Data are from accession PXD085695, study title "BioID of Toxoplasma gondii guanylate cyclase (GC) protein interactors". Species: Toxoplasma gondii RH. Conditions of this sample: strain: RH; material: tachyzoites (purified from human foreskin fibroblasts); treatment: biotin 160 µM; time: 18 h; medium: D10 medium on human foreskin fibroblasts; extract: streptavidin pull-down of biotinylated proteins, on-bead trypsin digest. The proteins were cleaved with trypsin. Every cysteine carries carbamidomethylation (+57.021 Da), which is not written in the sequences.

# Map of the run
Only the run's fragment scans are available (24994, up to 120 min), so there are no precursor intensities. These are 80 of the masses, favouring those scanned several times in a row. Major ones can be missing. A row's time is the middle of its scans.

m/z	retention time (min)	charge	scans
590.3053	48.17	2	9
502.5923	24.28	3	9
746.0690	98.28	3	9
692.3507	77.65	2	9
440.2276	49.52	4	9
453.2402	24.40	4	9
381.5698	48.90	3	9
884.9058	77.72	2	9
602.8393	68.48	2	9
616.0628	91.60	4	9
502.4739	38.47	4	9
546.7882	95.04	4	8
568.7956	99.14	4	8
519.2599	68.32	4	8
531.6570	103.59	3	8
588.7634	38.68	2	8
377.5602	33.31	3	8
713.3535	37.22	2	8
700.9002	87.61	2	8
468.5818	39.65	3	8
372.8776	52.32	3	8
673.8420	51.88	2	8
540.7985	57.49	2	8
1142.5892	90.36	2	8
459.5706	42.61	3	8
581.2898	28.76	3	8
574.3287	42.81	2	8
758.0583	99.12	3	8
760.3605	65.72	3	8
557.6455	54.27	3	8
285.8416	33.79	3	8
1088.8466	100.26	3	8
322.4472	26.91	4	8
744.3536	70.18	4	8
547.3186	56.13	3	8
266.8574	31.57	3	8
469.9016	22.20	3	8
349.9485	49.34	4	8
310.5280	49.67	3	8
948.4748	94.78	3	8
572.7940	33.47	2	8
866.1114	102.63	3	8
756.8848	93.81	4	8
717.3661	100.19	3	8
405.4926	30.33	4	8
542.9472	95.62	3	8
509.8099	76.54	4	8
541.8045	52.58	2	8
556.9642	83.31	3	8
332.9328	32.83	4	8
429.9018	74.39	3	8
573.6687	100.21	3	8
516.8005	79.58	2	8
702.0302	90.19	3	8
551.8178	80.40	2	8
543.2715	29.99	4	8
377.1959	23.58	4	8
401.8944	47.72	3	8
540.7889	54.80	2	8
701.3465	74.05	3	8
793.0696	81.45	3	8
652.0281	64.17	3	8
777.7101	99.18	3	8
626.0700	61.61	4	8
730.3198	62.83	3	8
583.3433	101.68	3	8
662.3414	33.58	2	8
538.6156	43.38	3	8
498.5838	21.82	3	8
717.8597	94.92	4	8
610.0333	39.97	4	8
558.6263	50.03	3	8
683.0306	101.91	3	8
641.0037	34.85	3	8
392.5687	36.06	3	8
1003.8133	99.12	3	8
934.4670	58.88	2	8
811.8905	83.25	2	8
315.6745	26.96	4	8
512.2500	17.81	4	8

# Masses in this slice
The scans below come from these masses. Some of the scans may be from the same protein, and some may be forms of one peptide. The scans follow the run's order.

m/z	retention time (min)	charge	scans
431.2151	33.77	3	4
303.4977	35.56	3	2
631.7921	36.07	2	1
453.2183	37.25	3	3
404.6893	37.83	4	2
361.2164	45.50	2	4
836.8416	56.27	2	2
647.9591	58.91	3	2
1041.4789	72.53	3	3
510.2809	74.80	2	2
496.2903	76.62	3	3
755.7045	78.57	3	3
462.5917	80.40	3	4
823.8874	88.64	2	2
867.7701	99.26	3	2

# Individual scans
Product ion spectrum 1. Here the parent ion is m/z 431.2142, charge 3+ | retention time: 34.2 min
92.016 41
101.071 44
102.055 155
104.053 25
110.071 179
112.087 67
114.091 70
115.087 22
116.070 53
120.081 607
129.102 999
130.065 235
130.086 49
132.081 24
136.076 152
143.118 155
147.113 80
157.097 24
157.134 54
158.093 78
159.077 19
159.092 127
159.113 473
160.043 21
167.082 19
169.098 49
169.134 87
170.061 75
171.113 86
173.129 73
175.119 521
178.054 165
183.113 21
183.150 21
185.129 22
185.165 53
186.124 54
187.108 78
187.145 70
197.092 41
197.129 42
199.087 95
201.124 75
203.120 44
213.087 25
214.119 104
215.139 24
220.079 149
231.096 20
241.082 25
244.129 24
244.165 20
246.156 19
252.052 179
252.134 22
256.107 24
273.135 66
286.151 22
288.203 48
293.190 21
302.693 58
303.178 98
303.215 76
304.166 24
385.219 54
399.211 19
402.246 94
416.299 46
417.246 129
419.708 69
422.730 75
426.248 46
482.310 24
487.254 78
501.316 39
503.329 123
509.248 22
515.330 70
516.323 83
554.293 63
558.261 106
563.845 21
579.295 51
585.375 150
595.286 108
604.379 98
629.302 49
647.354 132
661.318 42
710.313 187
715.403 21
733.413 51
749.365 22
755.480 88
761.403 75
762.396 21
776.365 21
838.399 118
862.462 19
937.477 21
ID: NWEEETSLKR
Probability correct: 99%
From: Glutamate/leucine/phenylalanine/valine dehydrogenase family protein (TGVEG_249390, A0A125YQU5)
Fragment matches: 175.119 -> y1 +R, 303.215 -> y2 +K, 416.299 -> y3 +L, 503.329 -> y4 +S, 604.379 -> y5 +T, 302.693 -> y5^2+, 862.462 -> y7 +EE, 158.093 -> y1-NH3, 422.730 -> y7-H2O^2+, 487.254 -> y8-H2O^2+, 273.135 -> a2, 102.055 -> imm E, 112.087 -> imm R-NH3, 159.092 -> imm W

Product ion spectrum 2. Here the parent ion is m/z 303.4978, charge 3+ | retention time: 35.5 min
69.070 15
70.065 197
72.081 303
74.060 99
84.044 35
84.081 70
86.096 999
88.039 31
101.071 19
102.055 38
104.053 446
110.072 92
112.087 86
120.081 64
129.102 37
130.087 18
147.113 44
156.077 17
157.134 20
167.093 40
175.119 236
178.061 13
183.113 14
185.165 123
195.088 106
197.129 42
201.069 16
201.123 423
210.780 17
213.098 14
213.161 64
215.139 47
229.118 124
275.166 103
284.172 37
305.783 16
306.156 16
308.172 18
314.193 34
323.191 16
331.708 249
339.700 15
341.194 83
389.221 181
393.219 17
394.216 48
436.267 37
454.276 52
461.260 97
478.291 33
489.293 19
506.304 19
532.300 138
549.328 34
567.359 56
ID: MDLAFRR
Probability correct: 99%
From: Glutamate/leucine/phenylalanine/valine dehydrogenase family protein (TGVEG_249390, A0A125YQU5)
Fragment matches: 175.119 -> y1 +R, 478.291 -> y3 +FR, 549.328 -> y4 +A, 275.166 -> y4^2+, 331.708 -> y5^2+ +L, 389.221 -> y6^2+ +D, 314.193 -> y2-NH3, 461.260 -> y3-NH3, 532.300 -> y4-NH3, 323.191 -> y5-NH3^2+, 201.123 -> int DL-CO, 229.118 -> int DL, 86.096 -> imm L/I, 88.039 -> imm D, 104.053 -> imm M, 112.087 -> imm R-NH3, 120.081 -> imm F

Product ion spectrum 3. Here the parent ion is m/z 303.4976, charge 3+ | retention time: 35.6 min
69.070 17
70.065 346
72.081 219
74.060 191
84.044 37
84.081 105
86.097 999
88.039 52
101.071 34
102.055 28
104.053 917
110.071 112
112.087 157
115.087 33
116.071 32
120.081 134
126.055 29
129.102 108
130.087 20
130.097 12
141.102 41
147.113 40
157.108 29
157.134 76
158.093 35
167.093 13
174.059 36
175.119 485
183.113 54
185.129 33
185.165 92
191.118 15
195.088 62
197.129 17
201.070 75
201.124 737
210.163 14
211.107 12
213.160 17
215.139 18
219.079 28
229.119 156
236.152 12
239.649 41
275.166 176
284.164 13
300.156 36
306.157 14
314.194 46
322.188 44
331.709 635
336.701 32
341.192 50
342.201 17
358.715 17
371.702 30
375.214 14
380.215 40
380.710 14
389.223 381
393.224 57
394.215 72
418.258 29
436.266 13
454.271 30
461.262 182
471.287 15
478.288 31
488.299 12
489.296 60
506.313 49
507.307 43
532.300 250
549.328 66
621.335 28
Same precursor as scan 2 and at about the same time. Recurring here: scan 2's y1, y3, y4, y4^2+, y5^2+ and y6^2+.
ID: MDLAFRR
Probability correct: 99%
From: Glutamate/leucine/phenylalanine/valine dehydrogenase family protein (TGVEG_249390, A0A125YQU5)
Fragment matches: 175.119 -> y1 +R, 478.288 -> y3 +FR, 239.649 -> y3^2+, 549.328 -> y4 +A, 275.166 -> y4^2+, 331.709 -> y5^2+ +L, 389.223 -> y6^2+ +D, 157.108 -> y1-H2O, 158.093 -> y1-NH3, 314.194 -> y2-NH3, 461.262 -> y3-NH3, 532.300 -> y4-NH3, 380.215 -> y6-H2O^2+, 380.710 -> y6-NH3^2+, 219.079 -> a2, 157.134 -> int LA-CO, 185.129 -> int LA, 201.124 -> int DL-CO, 229.119 -> int DL, 300.156 -> int DLA, 375.214 -> int AFR, 488.299 -> int LAFR, 86.097 -> imm L/I, 88.039 -> imm D, 104.053 -> imm M, 112.087 -> imm R-NH3, 120.081 -> imm F

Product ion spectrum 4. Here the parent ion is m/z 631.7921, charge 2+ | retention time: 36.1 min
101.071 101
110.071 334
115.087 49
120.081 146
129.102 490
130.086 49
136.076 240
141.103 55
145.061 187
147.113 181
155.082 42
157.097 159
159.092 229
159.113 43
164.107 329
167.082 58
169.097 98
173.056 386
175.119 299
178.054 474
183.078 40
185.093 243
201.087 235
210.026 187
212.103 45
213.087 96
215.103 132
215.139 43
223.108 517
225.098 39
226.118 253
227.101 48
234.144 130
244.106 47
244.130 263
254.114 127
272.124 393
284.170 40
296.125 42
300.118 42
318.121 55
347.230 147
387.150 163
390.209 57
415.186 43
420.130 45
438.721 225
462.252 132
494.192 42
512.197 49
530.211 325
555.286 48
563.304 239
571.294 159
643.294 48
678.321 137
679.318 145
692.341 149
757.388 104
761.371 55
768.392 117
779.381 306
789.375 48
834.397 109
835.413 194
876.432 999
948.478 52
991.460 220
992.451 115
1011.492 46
ID: DGVDPSETDLSK
Probability correct: 99%
From: Glutamate/leucine/phenylalanine/valine dehydrogenase family protein (TGVEG_249390, A0A125YQU5)
Fragment matches: 147.113 -> y1 +K, 234.144 -> y2 +S, 347.230 -> y3 +L, 462.252 -> y4 +D, 563.304 -> y5 +T, 692.341 -> y6 +E, 779.381 -> y7 +S, 876.432 -> y8 +P, 438.721 -> y8^2+, 991.460 -> y9 +D, 173.056 -> b2 +DG, 272.124 -> b3 +V, 387.150 -> b4 +D, 129.102 -> y1-H2O, 130.086 -> y1-NH3, 761.371 -> y7-H2O, 254.114 -> b3-H2O, 145.061 -> a2, 244.130 -> a3, 300.118 -> int DPS, 415.186 -> int PSET, 530.211 -> int PSETD, 643.294 -> int PSETDL

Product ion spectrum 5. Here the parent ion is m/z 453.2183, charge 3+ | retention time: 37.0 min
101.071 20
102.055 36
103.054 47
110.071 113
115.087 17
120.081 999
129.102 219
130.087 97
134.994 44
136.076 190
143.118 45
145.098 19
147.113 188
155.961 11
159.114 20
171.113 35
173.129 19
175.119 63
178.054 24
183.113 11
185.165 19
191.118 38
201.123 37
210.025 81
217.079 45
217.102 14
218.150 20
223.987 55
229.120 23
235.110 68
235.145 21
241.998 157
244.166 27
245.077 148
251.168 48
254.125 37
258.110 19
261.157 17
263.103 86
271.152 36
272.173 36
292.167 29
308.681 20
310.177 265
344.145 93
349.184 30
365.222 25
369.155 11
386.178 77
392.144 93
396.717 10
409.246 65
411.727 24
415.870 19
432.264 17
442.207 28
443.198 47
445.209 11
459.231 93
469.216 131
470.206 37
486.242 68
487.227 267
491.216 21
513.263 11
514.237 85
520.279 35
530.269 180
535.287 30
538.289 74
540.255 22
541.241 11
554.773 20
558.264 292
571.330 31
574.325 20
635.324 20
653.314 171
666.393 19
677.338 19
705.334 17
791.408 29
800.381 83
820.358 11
ID: NRDTAFDEVYK
Probability correct: 99%
From: Glutamate/leucine/phenylalanine/valine dehydrogenase family protein (TGVEG_249390, A0A125YQU5)
Fragment matches: 147.113 -> y1 +K, 310.177 -> y2 +Y, 409.246 -> y3 +V, 538.289 -> y4 +E, 653.314 -> y5 +D, 800.381 -> y6 +F, 271.152 -> b2 +NR, 386.178 -> b3 +D, 487.227 -> b4 +T, 558.264 -> b5 +A, 705.334 -> b6 +F, 820.358 -> b7 +D, 129.102 -> y1-H2O, 130.087 -> y1-NH3, 292.167 -> y2-H2O, 520.279 -> y4-H2O, 254.125 -> b2-NH3, 369.155 -> b3-NH3, 469.216 -> b4-H2O, 235.110 -> b4-H2O^2+, 540.255 -> b5-H2O, 541.241 -> b5-NH3, 459.231 -> a4, 530.269 -> a5, 677.338 -> a6, 201.123 -> int EV-CO, 229.120 -> int EV, 245.077 -> int DE, 263.103 -> int FD, 344.145 -> int DEV, 392.144 -> int FDE, 491.216 -> int FDEV, 102.055 -> imm E, 120.081 -> imm F, 136.076 -> imm Y

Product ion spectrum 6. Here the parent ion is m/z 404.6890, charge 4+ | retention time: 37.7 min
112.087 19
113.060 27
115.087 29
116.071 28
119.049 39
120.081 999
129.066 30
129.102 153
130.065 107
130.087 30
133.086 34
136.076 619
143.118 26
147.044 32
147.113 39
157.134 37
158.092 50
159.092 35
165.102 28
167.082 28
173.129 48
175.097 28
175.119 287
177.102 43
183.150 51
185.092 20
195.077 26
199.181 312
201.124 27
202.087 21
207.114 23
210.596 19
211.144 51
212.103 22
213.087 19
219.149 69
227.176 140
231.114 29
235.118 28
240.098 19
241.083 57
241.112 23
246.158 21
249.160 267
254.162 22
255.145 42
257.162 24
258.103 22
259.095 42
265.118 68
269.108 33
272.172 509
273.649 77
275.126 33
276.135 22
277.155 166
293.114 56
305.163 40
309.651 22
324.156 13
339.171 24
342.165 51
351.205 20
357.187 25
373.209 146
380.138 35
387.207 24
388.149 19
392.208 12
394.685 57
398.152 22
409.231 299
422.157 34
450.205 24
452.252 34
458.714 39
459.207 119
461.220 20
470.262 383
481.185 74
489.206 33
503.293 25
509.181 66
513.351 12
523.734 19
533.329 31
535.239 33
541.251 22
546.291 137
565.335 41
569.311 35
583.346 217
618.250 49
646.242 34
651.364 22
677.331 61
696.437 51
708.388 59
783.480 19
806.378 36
ID: LYEEFQEMHHPR
Probability correct: 99%
From: Glutamate/leucine/phenylalanine/valine dehydrogenase family protein (TGVEG_249390, A0A125YQU5)
Fragment matches: 175.119 -> y1 +R, 272.172 -> y2 +P, 409.231 -> y3 +H, 546.291 -> y4 +H, 273.649 -> y4^2+, 677.331 -> y5 +M, 339.171 -> y5^2+, 806.378 -> y6 +E, 541.251 -> y8^2+ +FQ, 277.155 -> b2 +LY, 535.239 -> b4 +EE, 158.092 -> y1-NH3, 254.162 -> y2-H2O, 255.145 -> y2-NH3, 392.208 -> y3-NH3, 394.685 -> y6-H2O^2+, 458.714 -> y7-H2O^2+, 459.207 -> y7-NH3^2+, 249.160 -> a2, 235.118 -> int HP, 241.083 -> int EE-H2O, 241.112 -> int MH-CO, 259.095 -> int EE, 265.118 -> int YE-CO, 269.108 -> int MH, 275.126 -> int HH, 276.135 -> int FQ, 293.114 -> int YE, 380.138 -> int EMH-H2O, 398.152 -> int EMH, 422.157 -> int YEE, 112.087 -> imm R-NH3, 120.081 -> imm F, 136.076 -> imm Y

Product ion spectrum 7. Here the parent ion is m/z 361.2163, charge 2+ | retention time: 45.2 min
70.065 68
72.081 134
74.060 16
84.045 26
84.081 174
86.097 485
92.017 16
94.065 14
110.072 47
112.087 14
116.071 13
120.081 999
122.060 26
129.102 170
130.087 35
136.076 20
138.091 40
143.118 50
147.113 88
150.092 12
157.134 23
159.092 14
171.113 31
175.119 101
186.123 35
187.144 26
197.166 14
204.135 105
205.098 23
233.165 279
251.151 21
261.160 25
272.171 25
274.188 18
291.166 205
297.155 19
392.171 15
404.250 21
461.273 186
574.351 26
ID: FLGLSGK
Probability correct: 99%
From: Glutamate/leucine/phenylalanine/valine dehydrogenase family protein (TGVEG_249390, A0A125YQU5)
Fragment matches: 147.113 -> y1 +K, 204.135 -> y2 +G, 291.166 -> y3 +S, 404.250 -> y4 +L, 461.273 -> y5 +G, 574.351 -> y6 +L, 261.160 -> b2 +FL, 129.102 -> y1-H2O, 130.087 -> y1-NH3, 186.123 -> y2-H2O, 233.165 -> a2, 143.118 -> int LG-CO, 171.113 -> int LG, 84.081 -> imm K-NH3, 86.097 -> imm L/I, 120.081 -> imm F

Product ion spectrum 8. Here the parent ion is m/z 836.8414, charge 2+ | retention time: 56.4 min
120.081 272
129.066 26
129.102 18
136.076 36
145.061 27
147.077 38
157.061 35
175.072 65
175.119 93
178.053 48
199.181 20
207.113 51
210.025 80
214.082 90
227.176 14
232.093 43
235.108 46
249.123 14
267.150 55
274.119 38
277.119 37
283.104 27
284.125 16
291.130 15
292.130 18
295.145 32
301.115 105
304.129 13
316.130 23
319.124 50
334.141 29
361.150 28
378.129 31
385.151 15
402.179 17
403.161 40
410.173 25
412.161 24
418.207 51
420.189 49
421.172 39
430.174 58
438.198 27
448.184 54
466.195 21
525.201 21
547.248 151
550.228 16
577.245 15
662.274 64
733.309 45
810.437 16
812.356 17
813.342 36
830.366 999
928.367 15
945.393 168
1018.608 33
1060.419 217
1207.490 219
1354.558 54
ID: SSGSFFDDPADENER
Probability correct: 99%
From: Glutamate/leucine/phenylalanine/valine dehydrogenase family protein (TGVEG_249390, A0A125YQU5)
Fragment matches: 175.119 -> y1 +R, 418.207 -> y3 +NE, 547.248 -> y4 +E, 662.274 -> y5 +D, 733.309 -> y6 +A, 830.366 -> y7 +P, 945.393 -> y8 +D, 1060.419 -> y9 +D, 1207.490 -> y10 +F, 1354.558 -> y11 +F, 175.072 -> b2 +SS, 232.093 -> b3 +G, 319.124 -> b4 +S, 466.195 -> b5 +F, 812.356 -> y7-H2O, 813.342 -> y7-NH3, 928.367 -> y8-NH3, 157.061 -> b2-H2O, 214.082 -> b3-H2O, 301.115 -> b4-H2O, 448.184 -> b5-H2O, 147.077 -> a2, 291.130 -> a4, 438.198 -> a5, 145.061 -> int SG, 207.113 -> int SF-CO, 235.108 -> int SF, 267.150 -> int FF-CO, 274.119 -> int GSF-H2O, 284.125 -> int DPA, 292.130 -> int GSF, 295.145 -> int FF, 378.129 -> int FDD, 410.173 -> int FFD, 525.201 -> int FFDD, 120.081 -> imm F

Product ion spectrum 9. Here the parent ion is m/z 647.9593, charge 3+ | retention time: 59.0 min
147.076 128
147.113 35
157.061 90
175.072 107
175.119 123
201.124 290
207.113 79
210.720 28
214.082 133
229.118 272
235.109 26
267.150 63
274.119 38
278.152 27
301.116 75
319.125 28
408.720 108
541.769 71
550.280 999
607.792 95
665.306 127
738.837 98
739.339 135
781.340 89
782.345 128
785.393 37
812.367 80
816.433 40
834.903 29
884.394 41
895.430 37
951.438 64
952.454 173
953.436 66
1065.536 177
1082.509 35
Against scan 8, the neutral mass is about 269.19 Da heavier. Shared peaks include that scan's b2, b4 and y1. Moved by the same mass: that scan's y4 to 816.433 (y6 here).
ID: SSGSFFDDPADENERLR
Probability correct: 99%
From: Glutamate/leucine/phenylalanine/valine dehydrogenase family protein (TGVEG_249390, A0A125YQU5)
Fragment matches: 175.119 -> y1 +R, 816.433 -> y6, 408.720 -> y6^2+, 550.280 -> y9^2+ +PAD, 607.792 -> y10^2+ +D, 665.306 -> y11^2+ +D, 738.837 -> y12^2+ +F, 812.367 -> y13^2+ +F, 175.072 -> b2 +SS, 319.125 -> b4 +GS, 541.769 -> y9-NH3^2+, 157.061 -> b2-H2O, 214.082 -> b3-H2O, 301.116 -> b4-H2O, 147.076 -> a2, 207.113 -> int SF-CO, 235.109 -> int SF, 739.339 -> y12^2+ 13C

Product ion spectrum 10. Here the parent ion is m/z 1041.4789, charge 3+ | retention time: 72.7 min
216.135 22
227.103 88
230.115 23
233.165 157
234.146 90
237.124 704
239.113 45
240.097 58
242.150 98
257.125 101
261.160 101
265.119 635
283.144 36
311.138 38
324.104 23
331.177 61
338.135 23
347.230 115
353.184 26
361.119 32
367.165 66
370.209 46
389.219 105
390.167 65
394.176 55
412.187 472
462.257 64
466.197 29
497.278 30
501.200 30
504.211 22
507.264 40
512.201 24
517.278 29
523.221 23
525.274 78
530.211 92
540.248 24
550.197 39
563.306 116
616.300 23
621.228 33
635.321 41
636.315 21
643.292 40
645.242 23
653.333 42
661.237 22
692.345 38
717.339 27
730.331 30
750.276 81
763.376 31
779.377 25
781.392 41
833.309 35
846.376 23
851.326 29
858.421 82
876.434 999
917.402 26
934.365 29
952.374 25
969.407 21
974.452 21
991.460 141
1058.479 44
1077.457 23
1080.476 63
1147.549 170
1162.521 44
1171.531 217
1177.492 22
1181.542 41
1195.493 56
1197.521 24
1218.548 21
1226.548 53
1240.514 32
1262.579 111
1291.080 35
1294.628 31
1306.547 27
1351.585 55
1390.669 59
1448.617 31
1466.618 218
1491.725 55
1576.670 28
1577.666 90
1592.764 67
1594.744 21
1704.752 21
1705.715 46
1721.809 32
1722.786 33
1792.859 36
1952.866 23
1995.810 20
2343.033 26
Against scan 4, the neutral mass is about 1859.85 Da heavier. Recurring here: scan 4's y2, y3, y4, y5, y6, y7, y8 and y9.
ID: TYFLQQPEYCAETTKDGVDPSETDLSK
Probability correct: 99%
From: Glutamate/leucine/phenylalanine/valine dehydrogenase family protein (TGVEG_249390, A0A125YQU5)
Fragment matches: 234.146 -> y2 +SK, 347.230 -> y3 +L, 462.257 -> y4 +D, 563.306 -> y5 +T, 692.345 -> y6 +E, 779.377 -> y7 +S, 876.434 -> y8 +P, 991.460 -> y9 +D, 1147.549 -> y11 +GV, 1262.579 -> y12 +D, 1390.669 -> y13 +K, 1491.725 -> y14 +T, 1592.764 -> y15 +T, 1721.809 -> y16 +E, 1792.859 -> y17 +A, 1952.866 -> y18 +C, 1058.479 -> y19^2+ +Y, 1171.531 -> y21^2+ +PE, 265.119 -> b2 +TY, 412.187 -> b3 +F, 525.274 -> b4 +L, 653.333 -> b5 +Q, 781.392 -> b6 +Q, 216.135 -> y2-H2O, 858.421 -> y8-H2O, 1162.521 -> y21-H2O^2+, 1226.548 -> y22-H2O^2+, 1291.080 -> y23-NH3^2+, 394.176 -> b3-H2O, 507.264 -> b4-H2O, 635.321 -> b5-H2O, 636.315 -> b5-NH3, 763.376 -> b6-H2O, 237.124 -> a2, 497.278 -> a4, 227.103 -> int PE, 233.165 -> int FL-CO, 242.150 -> int LQ, 257.125 -> int QQ, 261.160 -> int FL, 283.144 -> int YF-CO, 311.138 -> int YF, 324.104 -> int YC, 361.119 -> int CAE, 370.209 -> int LQQ, 389.219 -> int FLQ, 390.167 -> int PEY, 517.278 -> int FLQQ, 530.211 -> int PSETD, 550.197 -> int PEYC, 643.292 -> int PSETDL, 750.276 -> int PEYCAE

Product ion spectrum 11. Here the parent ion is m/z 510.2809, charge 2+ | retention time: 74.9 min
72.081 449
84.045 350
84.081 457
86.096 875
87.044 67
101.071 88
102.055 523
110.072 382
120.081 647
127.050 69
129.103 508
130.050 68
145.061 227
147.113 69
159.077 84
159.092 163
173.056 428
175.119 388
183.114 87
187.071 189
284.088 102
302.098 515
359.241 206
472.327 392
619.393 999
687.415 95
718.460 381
ID: DGEVFLLAR
Probability correct: 99%
From: Glutamate/leucine/phenylalanine/valine dehydrogenase family protein (TGVEG_249390, A0A125YQU5)
Fragment matches: 175.119 -> y1 +R, 359.241 -> y3 +LA, 472.327 -> y4 +L, 619.393 -> y5 +F, 718.460 -> y6 +V, 173.056 -> b2 +DG, 302.098 -> b3 +E, 284.088 -> b3-H2O, 145.061 -> a2, 159.077 -> int GE-CO, 187.071 -> int GE, 72.081 -> imm V, 84.045 -> imm E-H2O, 86.096 -> imm L/I, 102.055 -> imm E, 120.081 -> imm F

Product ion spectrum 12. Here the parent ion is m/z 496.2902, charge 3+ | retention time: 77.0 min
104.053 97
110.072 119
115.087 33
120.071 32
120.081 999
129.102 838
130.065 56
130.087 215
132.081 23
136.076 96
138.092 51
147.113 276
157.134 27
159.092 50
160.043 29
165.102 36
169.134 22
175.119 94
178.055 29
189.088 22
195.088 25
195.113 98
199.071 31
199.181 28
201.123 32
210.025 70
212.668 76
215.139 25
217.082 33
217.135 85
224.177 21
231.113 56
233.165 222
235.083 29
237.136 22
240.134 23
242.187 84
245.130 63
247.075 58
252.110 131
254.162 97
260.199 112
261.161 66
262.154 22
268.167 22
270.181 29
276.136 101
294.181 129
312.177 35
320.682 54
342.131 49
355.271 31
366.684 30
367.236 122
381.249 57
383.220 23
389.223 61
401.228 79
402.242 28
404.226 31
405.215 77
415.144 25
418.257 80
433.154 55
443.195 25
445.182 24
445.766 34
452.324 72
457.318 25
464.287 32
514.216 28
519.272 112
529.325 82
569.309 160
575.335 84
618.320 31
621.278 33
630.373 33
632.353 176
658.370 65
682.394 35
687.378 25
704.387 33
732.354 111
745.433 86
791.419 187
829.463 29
ID: LKLPPFSEDTVLK
Probability correct: 99%
From: Glutamate/leucine/phenylalanine/valine dehydrogenase family protein (TGVEG_249390, A0A125YQU5)
Fragment matches: 147.113 -> y1 +K, 260.199 -> y2 +L, 575.335 -> y5 +DTV, 704.387 -> y6 +E, 791.419 -> y7 +S, 687.378 -> y12^2+, 242.187 -> b2 +LK, 355.271 -> b3 +L, 452.324 -> b4 +P, 129.102 -> y1-H2O, 130.087 -> y1-NH3, 224.177 -> b2-H2O, 169.134 -> b3-H2O^2+, 433.154 -> int SEDT, 120.081 -> imm F
Likely interfering peptide: RPFKEFLFQFK, 3+, precursor 496.28. Ions: 254.162 -> b2, 294.181 -> y2, 401.228 -> b3, 529.325 -> b4, 569.309 -> y4, 658.370 -> b5, 682.394 -> y5, 829.463 -> y6

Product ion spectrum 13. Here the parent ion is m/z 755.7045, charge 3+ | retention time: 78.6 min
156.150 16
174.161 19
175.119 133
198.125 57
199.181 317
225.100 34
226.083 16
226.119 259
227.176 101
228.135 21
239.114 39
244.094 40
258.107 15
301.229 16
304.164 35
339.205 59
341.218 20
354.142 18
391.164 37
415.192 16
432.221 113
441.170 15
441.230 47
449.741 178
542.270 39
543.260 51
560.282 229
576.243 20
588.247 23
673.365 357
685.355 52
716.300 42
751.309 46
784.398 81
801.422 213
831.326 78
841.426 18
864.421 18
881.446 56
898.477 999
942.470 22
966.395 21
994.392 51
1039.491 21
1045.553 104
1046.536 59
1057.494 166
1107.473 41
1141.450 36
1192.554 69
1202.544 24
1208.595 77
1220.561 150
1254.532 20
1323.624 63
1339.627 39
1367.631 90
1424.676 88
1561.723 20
ID: ILNEFSHTDYFPQIQQER
Probability correct: 99%
From: Glutamate/leucine/phenylalanine/valine dehydrogenase family protein (TGVEG_249390, A0A125YQU5)
Fragment matches: 175.119 -> y1 +R, 304.164 -> y2 +E, 432.221 -> y3 +Q, 560.282 -> y4 +Q, 673.365 -> y5 +I, 801.422 -> y6 +Q, 898.477 -> y7 +P, 449.741 -> y7^2+, 1045.553 -> y8 +F, 1208.595 -> y9 +Y, 1323.624 -> y10 +D, 1424.676 -> y11 +T, 1561.723 -> y12 +H, 227.176 -> b2 +IL, 341.218 -> b3 +N, 841.426 -> b7, 942.470 -> b8 +T, 1057.494 -> b9 +D, 1220.561 -> b10 +Y, 1367.631 -> b11 +F, 415.192 -> y3-NH3, 542.270 -> y4-H2O, 543.260 -> y4-NH3, 784.398 -> y6-NH3, 881.446 -> y7-NH3, 441.230 -> y7-NH3^2+, 1039.491 -> b9-H2O, 1202.544 -> b10-H2O, 199.181 -> a2, 1339.627 -> a11, 198.125 -> int PQ-CO, 225.100 -> int SH, 226.083 -> int NE-H2O, 226.119 -> int PQ, 228.135 -> int LN, 239.114 -> int HT, 244.094 -> int NE, 258.107 -> int QE, 339.205 -> int PQI, 354.142 -> int HTD, 391.164 -> int NEF, 441.170 -> int SHTD

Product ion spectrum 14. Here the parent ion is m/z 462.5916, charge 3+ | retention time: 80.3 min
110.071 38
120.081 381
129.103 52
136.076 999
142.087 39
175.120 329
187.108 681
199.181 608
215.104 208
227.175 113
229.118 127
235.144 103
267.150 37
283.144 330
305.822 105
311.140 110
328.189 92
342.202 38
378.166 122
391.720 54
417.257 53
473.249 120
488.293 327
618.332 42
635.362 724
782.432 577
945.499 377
ID: LLDVYFFANKR
Probability correct: 99%
From: Glutamate/leucine/phenylalanine/valine dehydrogenase family protein (TGVEG_249390, A0A125YQU5)
Fragment matches: 175.120 -> y1 +R, 417.257 -> y3 +NK, 488.293 -> y4 +A, 635.362 -> y5 +F, 782.432 -> y6 +F, 391.720 -> y6^2+, 945.499 -> y7 +Y, 473.249 -> y7^2+, 227.175 -> b2 +LL, 342.202 -> b3 +D, 618.332 -> y5-NH3, 199.181 -> a2, 187.108 -> int DV-CO, 215.104 -> int DV, 229.118 -> int LD, 283.144 -> int YF-CO, 311.140 -> int YF, 328.189 -> int LDV, 378.166 -> int DVY, 120.081 -> imm F, 136.076 -> imm Y

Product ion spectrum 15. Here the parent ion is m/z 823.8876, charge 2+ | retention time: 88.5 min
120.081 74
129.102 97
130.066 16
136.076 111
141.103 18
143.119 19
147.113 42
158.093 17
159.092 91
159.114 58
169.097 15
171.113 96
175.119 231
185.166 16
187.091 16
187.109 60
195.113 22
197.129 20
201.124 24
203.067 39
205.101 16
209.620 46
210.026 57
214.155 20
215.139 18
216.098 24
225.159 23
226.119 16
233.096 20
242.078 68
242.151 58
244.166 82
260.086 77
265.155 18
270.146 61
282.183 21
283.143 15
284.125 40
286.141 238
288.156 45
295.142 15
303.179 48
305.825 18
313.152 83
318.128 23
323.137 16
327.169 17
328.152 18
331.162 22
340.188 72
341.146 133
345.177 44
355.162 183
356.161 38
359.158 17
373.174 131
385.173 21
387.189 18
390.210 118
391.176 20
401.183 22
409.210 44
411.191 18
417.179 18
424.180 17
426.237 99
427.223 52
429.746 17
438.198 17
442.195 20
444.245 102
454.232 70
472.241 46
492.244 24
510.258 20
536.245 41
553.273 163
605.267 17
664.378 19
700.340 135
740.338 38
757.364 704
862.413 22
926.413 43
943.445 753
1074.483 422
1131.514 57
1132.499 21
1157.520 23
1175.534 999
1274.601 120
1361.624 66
ID: LGDSVTMWGFYSQR
Probability correct: 99%
From: Glutamate/leucine/phenylalanine/valine dehydrogenase family protein (TGVEG_249390, A0A125YQU5)
Fragment matches: 175.119 -> y1 +R, 303.179 -> y2 +Q, 390.210 -> y3 +S, 553.273 -> y4 +Y, 700.340 -> y5 +F, 757.364 -> y6 +G, 943.445 -> y7 +W, 1074.483 -> y8 +M, 1175.534 -> y9 +T, 1274.601 -> y10 +V, 1361.624 -> y11 +S, 171.113 -> b2 +LG, 286.141 -> b3 +D, 373.174 -> b4 +S, 472.241 -> b5 +V, 158.093 -> y1-NH3, 536.245 -> y4-NH3, 740.338 -> y6-NH3, 926.413 -> y7-NH3, 1157.520 -> y9-H2O, 355.162 -> b4-H2O, 454.232 -> b5-H2O, 143.119 -> a2, 345.177 -> a4, 444.245 -> a5, 159.114 -> int SV-CO, 169.097 -> int SV-H2O, 187.109 -> int SV, 201.124 -> int VT, 203.067 -> int DS, 205.101 -> int TM-CO, 216.098 -> int SQ, 233.096 -> int TM, 242.078 -> int GDS-H2O, 260.086 -> int GDS, 270.146 -> int SVT-H2O, 288.156 -> int SVT, 318.128 -> int MW, 359.158 -> int GDSV, 391.176 -> int WGF, 120.081 -> imm F, 136.076 -> imm Y, 159.092 -> imm W

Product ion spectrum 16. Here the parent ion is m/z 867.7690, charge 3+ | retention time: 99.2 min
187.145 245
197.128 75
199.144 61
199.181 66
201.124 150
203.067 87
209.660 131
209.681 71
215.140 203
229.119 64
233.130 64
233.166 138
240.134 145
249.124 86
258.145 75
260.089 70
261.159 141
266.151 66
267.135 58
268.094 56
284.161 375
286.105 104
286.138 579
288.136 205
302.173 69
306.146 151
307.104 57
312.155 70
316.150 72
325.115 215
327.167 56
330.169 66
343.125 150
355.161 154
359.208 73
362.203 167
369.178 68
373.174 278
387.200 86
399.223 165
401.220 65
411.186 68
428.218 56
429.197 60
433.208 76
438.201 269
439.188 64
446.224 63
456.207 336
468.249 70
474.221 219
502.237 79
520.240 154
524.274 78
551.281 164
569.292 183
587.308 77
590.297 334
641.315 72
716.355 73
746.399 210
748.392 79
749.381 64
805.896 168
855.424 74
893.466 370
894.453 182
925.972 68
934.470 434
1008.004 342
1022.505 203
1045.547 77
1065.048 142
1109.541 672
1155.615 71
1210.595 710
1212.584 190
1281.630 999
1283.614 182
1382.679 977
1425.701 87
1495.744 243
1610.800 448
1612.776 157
ID: LGDSTLFGTVDLTATSEFRPMSQK
Probability correct: 99%
From: Glutamate/leucine/phenylalanine/valine dehydrogenase family protein (TGVEG_249390, A0A125YQU5)
Fragment matches: 362.203 -> y3 +SQK, 590.297 -> y5 +PM, 746.399 -> y6 +R, 893.466 -> y7 +F, 1022.505 -> y8 +E, 1109.541 -> y9 +S, 1210.595 -> y10 +T, 1281.630 -> y11 +A, 641.315 -> y11^2+, 1382.679 -> y12 +T, 1495.744 -> y13 +L, 748.392 -> y13^2+, 1610.800 -> y14 +D, 805.896 -> y14^2+, 855.424 -> y15^2+ +V, 934.470 -> y17^2+ +GT, 1008.004 -> y18^2+ +F, 286.138 -> b3 +LGD, 373.174 -> b4 +S, 474.221 -> b5 +T, 587.308 -> b6 +L, 355.161 -> b4-H2O, 456.207 -> b5-H2O, 569.292 -> b6-H2O, 716.355 -> b7-H2O, 258.145 -> a3, 446.224 -> a5, 187.145 -> int TL-CO, 197.128 -> int TL-H2O, 201.124 -> int TV, 203.067 -> int DS, 215.140 -> int TL, 229.119 -> int DL, 233.166 -> int LF-CO, 260.089 -> int GDS, 261.159 -> int LF, 284.161 -> int STL-H2O, 288.136 -> int FGT-H2O, 302.173 -> int STL, 306.146 -> int FGT, 312.155 -> int DLT-H2O, 316.150 -> int TVD, 330.169 -> int DLT

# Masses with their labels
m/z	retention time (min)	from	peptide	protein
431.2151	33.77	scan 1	NWEEETSLKR	Glutamate/leucine/phenylalanine/valine dehydrogenase family protein (A0A125YQU5)
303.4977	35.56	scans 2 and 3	MDLAFRR	Glutamate/leucine/phenylalanine/valine dehydrogenase family protein (A0A125YQU5)
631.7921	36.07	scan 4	DGVDPSETDLSK	Glutamate/leucine/phenylalanine/valine dehydrogenase family protein (A0A125YQU5)
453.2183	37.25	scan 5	NRDTAFDEVYK	Glutamate/leucine/phenylalanine/valine dehydrogenase family protein (A0A125YQU5)
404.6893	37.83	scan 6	LYEEFQEMHHPR	Glutamate/leucine/phenylalanine/valine dehydrogenase family protein (A0A125YQU5)
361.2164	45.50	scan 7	FLGLSGK	Glutamate/leucine/phenylalanine/valine dehydrogenase family protein (A0A125YQU5)
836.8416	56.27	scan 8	SSGSFFDDPADENER	Glutamate/leucine/phenylalanine/valine dehydrogenase family protein (A0A125YQU5)
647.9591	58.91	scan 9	SSGSFFDDPADENERLR	Glutamate/leucine/phenylalanine/valine dehydrogenase family protein (A0A125YQU5)
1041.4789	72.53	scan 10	TYFLQQPEYCAETTKDGVDPSETDLSK	Glutamate/leucine/phenylalanine/valine dehydrogenase family protein (A0A125YQU5)
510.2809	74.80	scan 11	DGEVFLLAR	Glutamate/leucine/phenylalanine/valine dehydrogenase family protein (A0A125YQU5)
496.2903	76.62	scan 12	LKLPPFSEDTVLK	Glutamate/leucine/phenylalanine/valine dehydrogenase family protein (A0A125YQU5)
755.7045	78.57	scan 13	ILNEFSHTDYFPQIQQER	Glutamate/leucine/phenylalanine/valine dehydrogenase family protein (A0A125YQU5)
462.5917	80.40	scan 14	LLDVYFFANKR	Glutamate/leucine/phenylalanine/valine dehydrogenase family protein (A0A125YQU5)
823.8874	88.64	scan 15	LGDSVTMWGFYSQR	Glutamate/leucine/phenylalanine/valine dehydrogenase family protein (A0A125YQU5)
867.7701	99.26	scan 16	LGDSTLFGTVDLTATSEFRPMSQK	Glutamate/leucine/phenylalanine/valine dehydrogenase family protein (A0A125YQU5)

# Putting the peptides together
- Scans 1, 2, 3, 4, 5, 6, 7, 8, 9, 10, 11, 12, 13, 14, 15 and 16: 15 peptides of Glutamate/leucine/phenylalanine/valine dehydrogenase family protein (TGVEG_249390, A0A125YQU5). These scans cover residues 166-189, 250-276, 298-304, 315-369, 406-412, 423-436, 554-566, 578-589, 600-609 and 704-714 of its 1206 residues.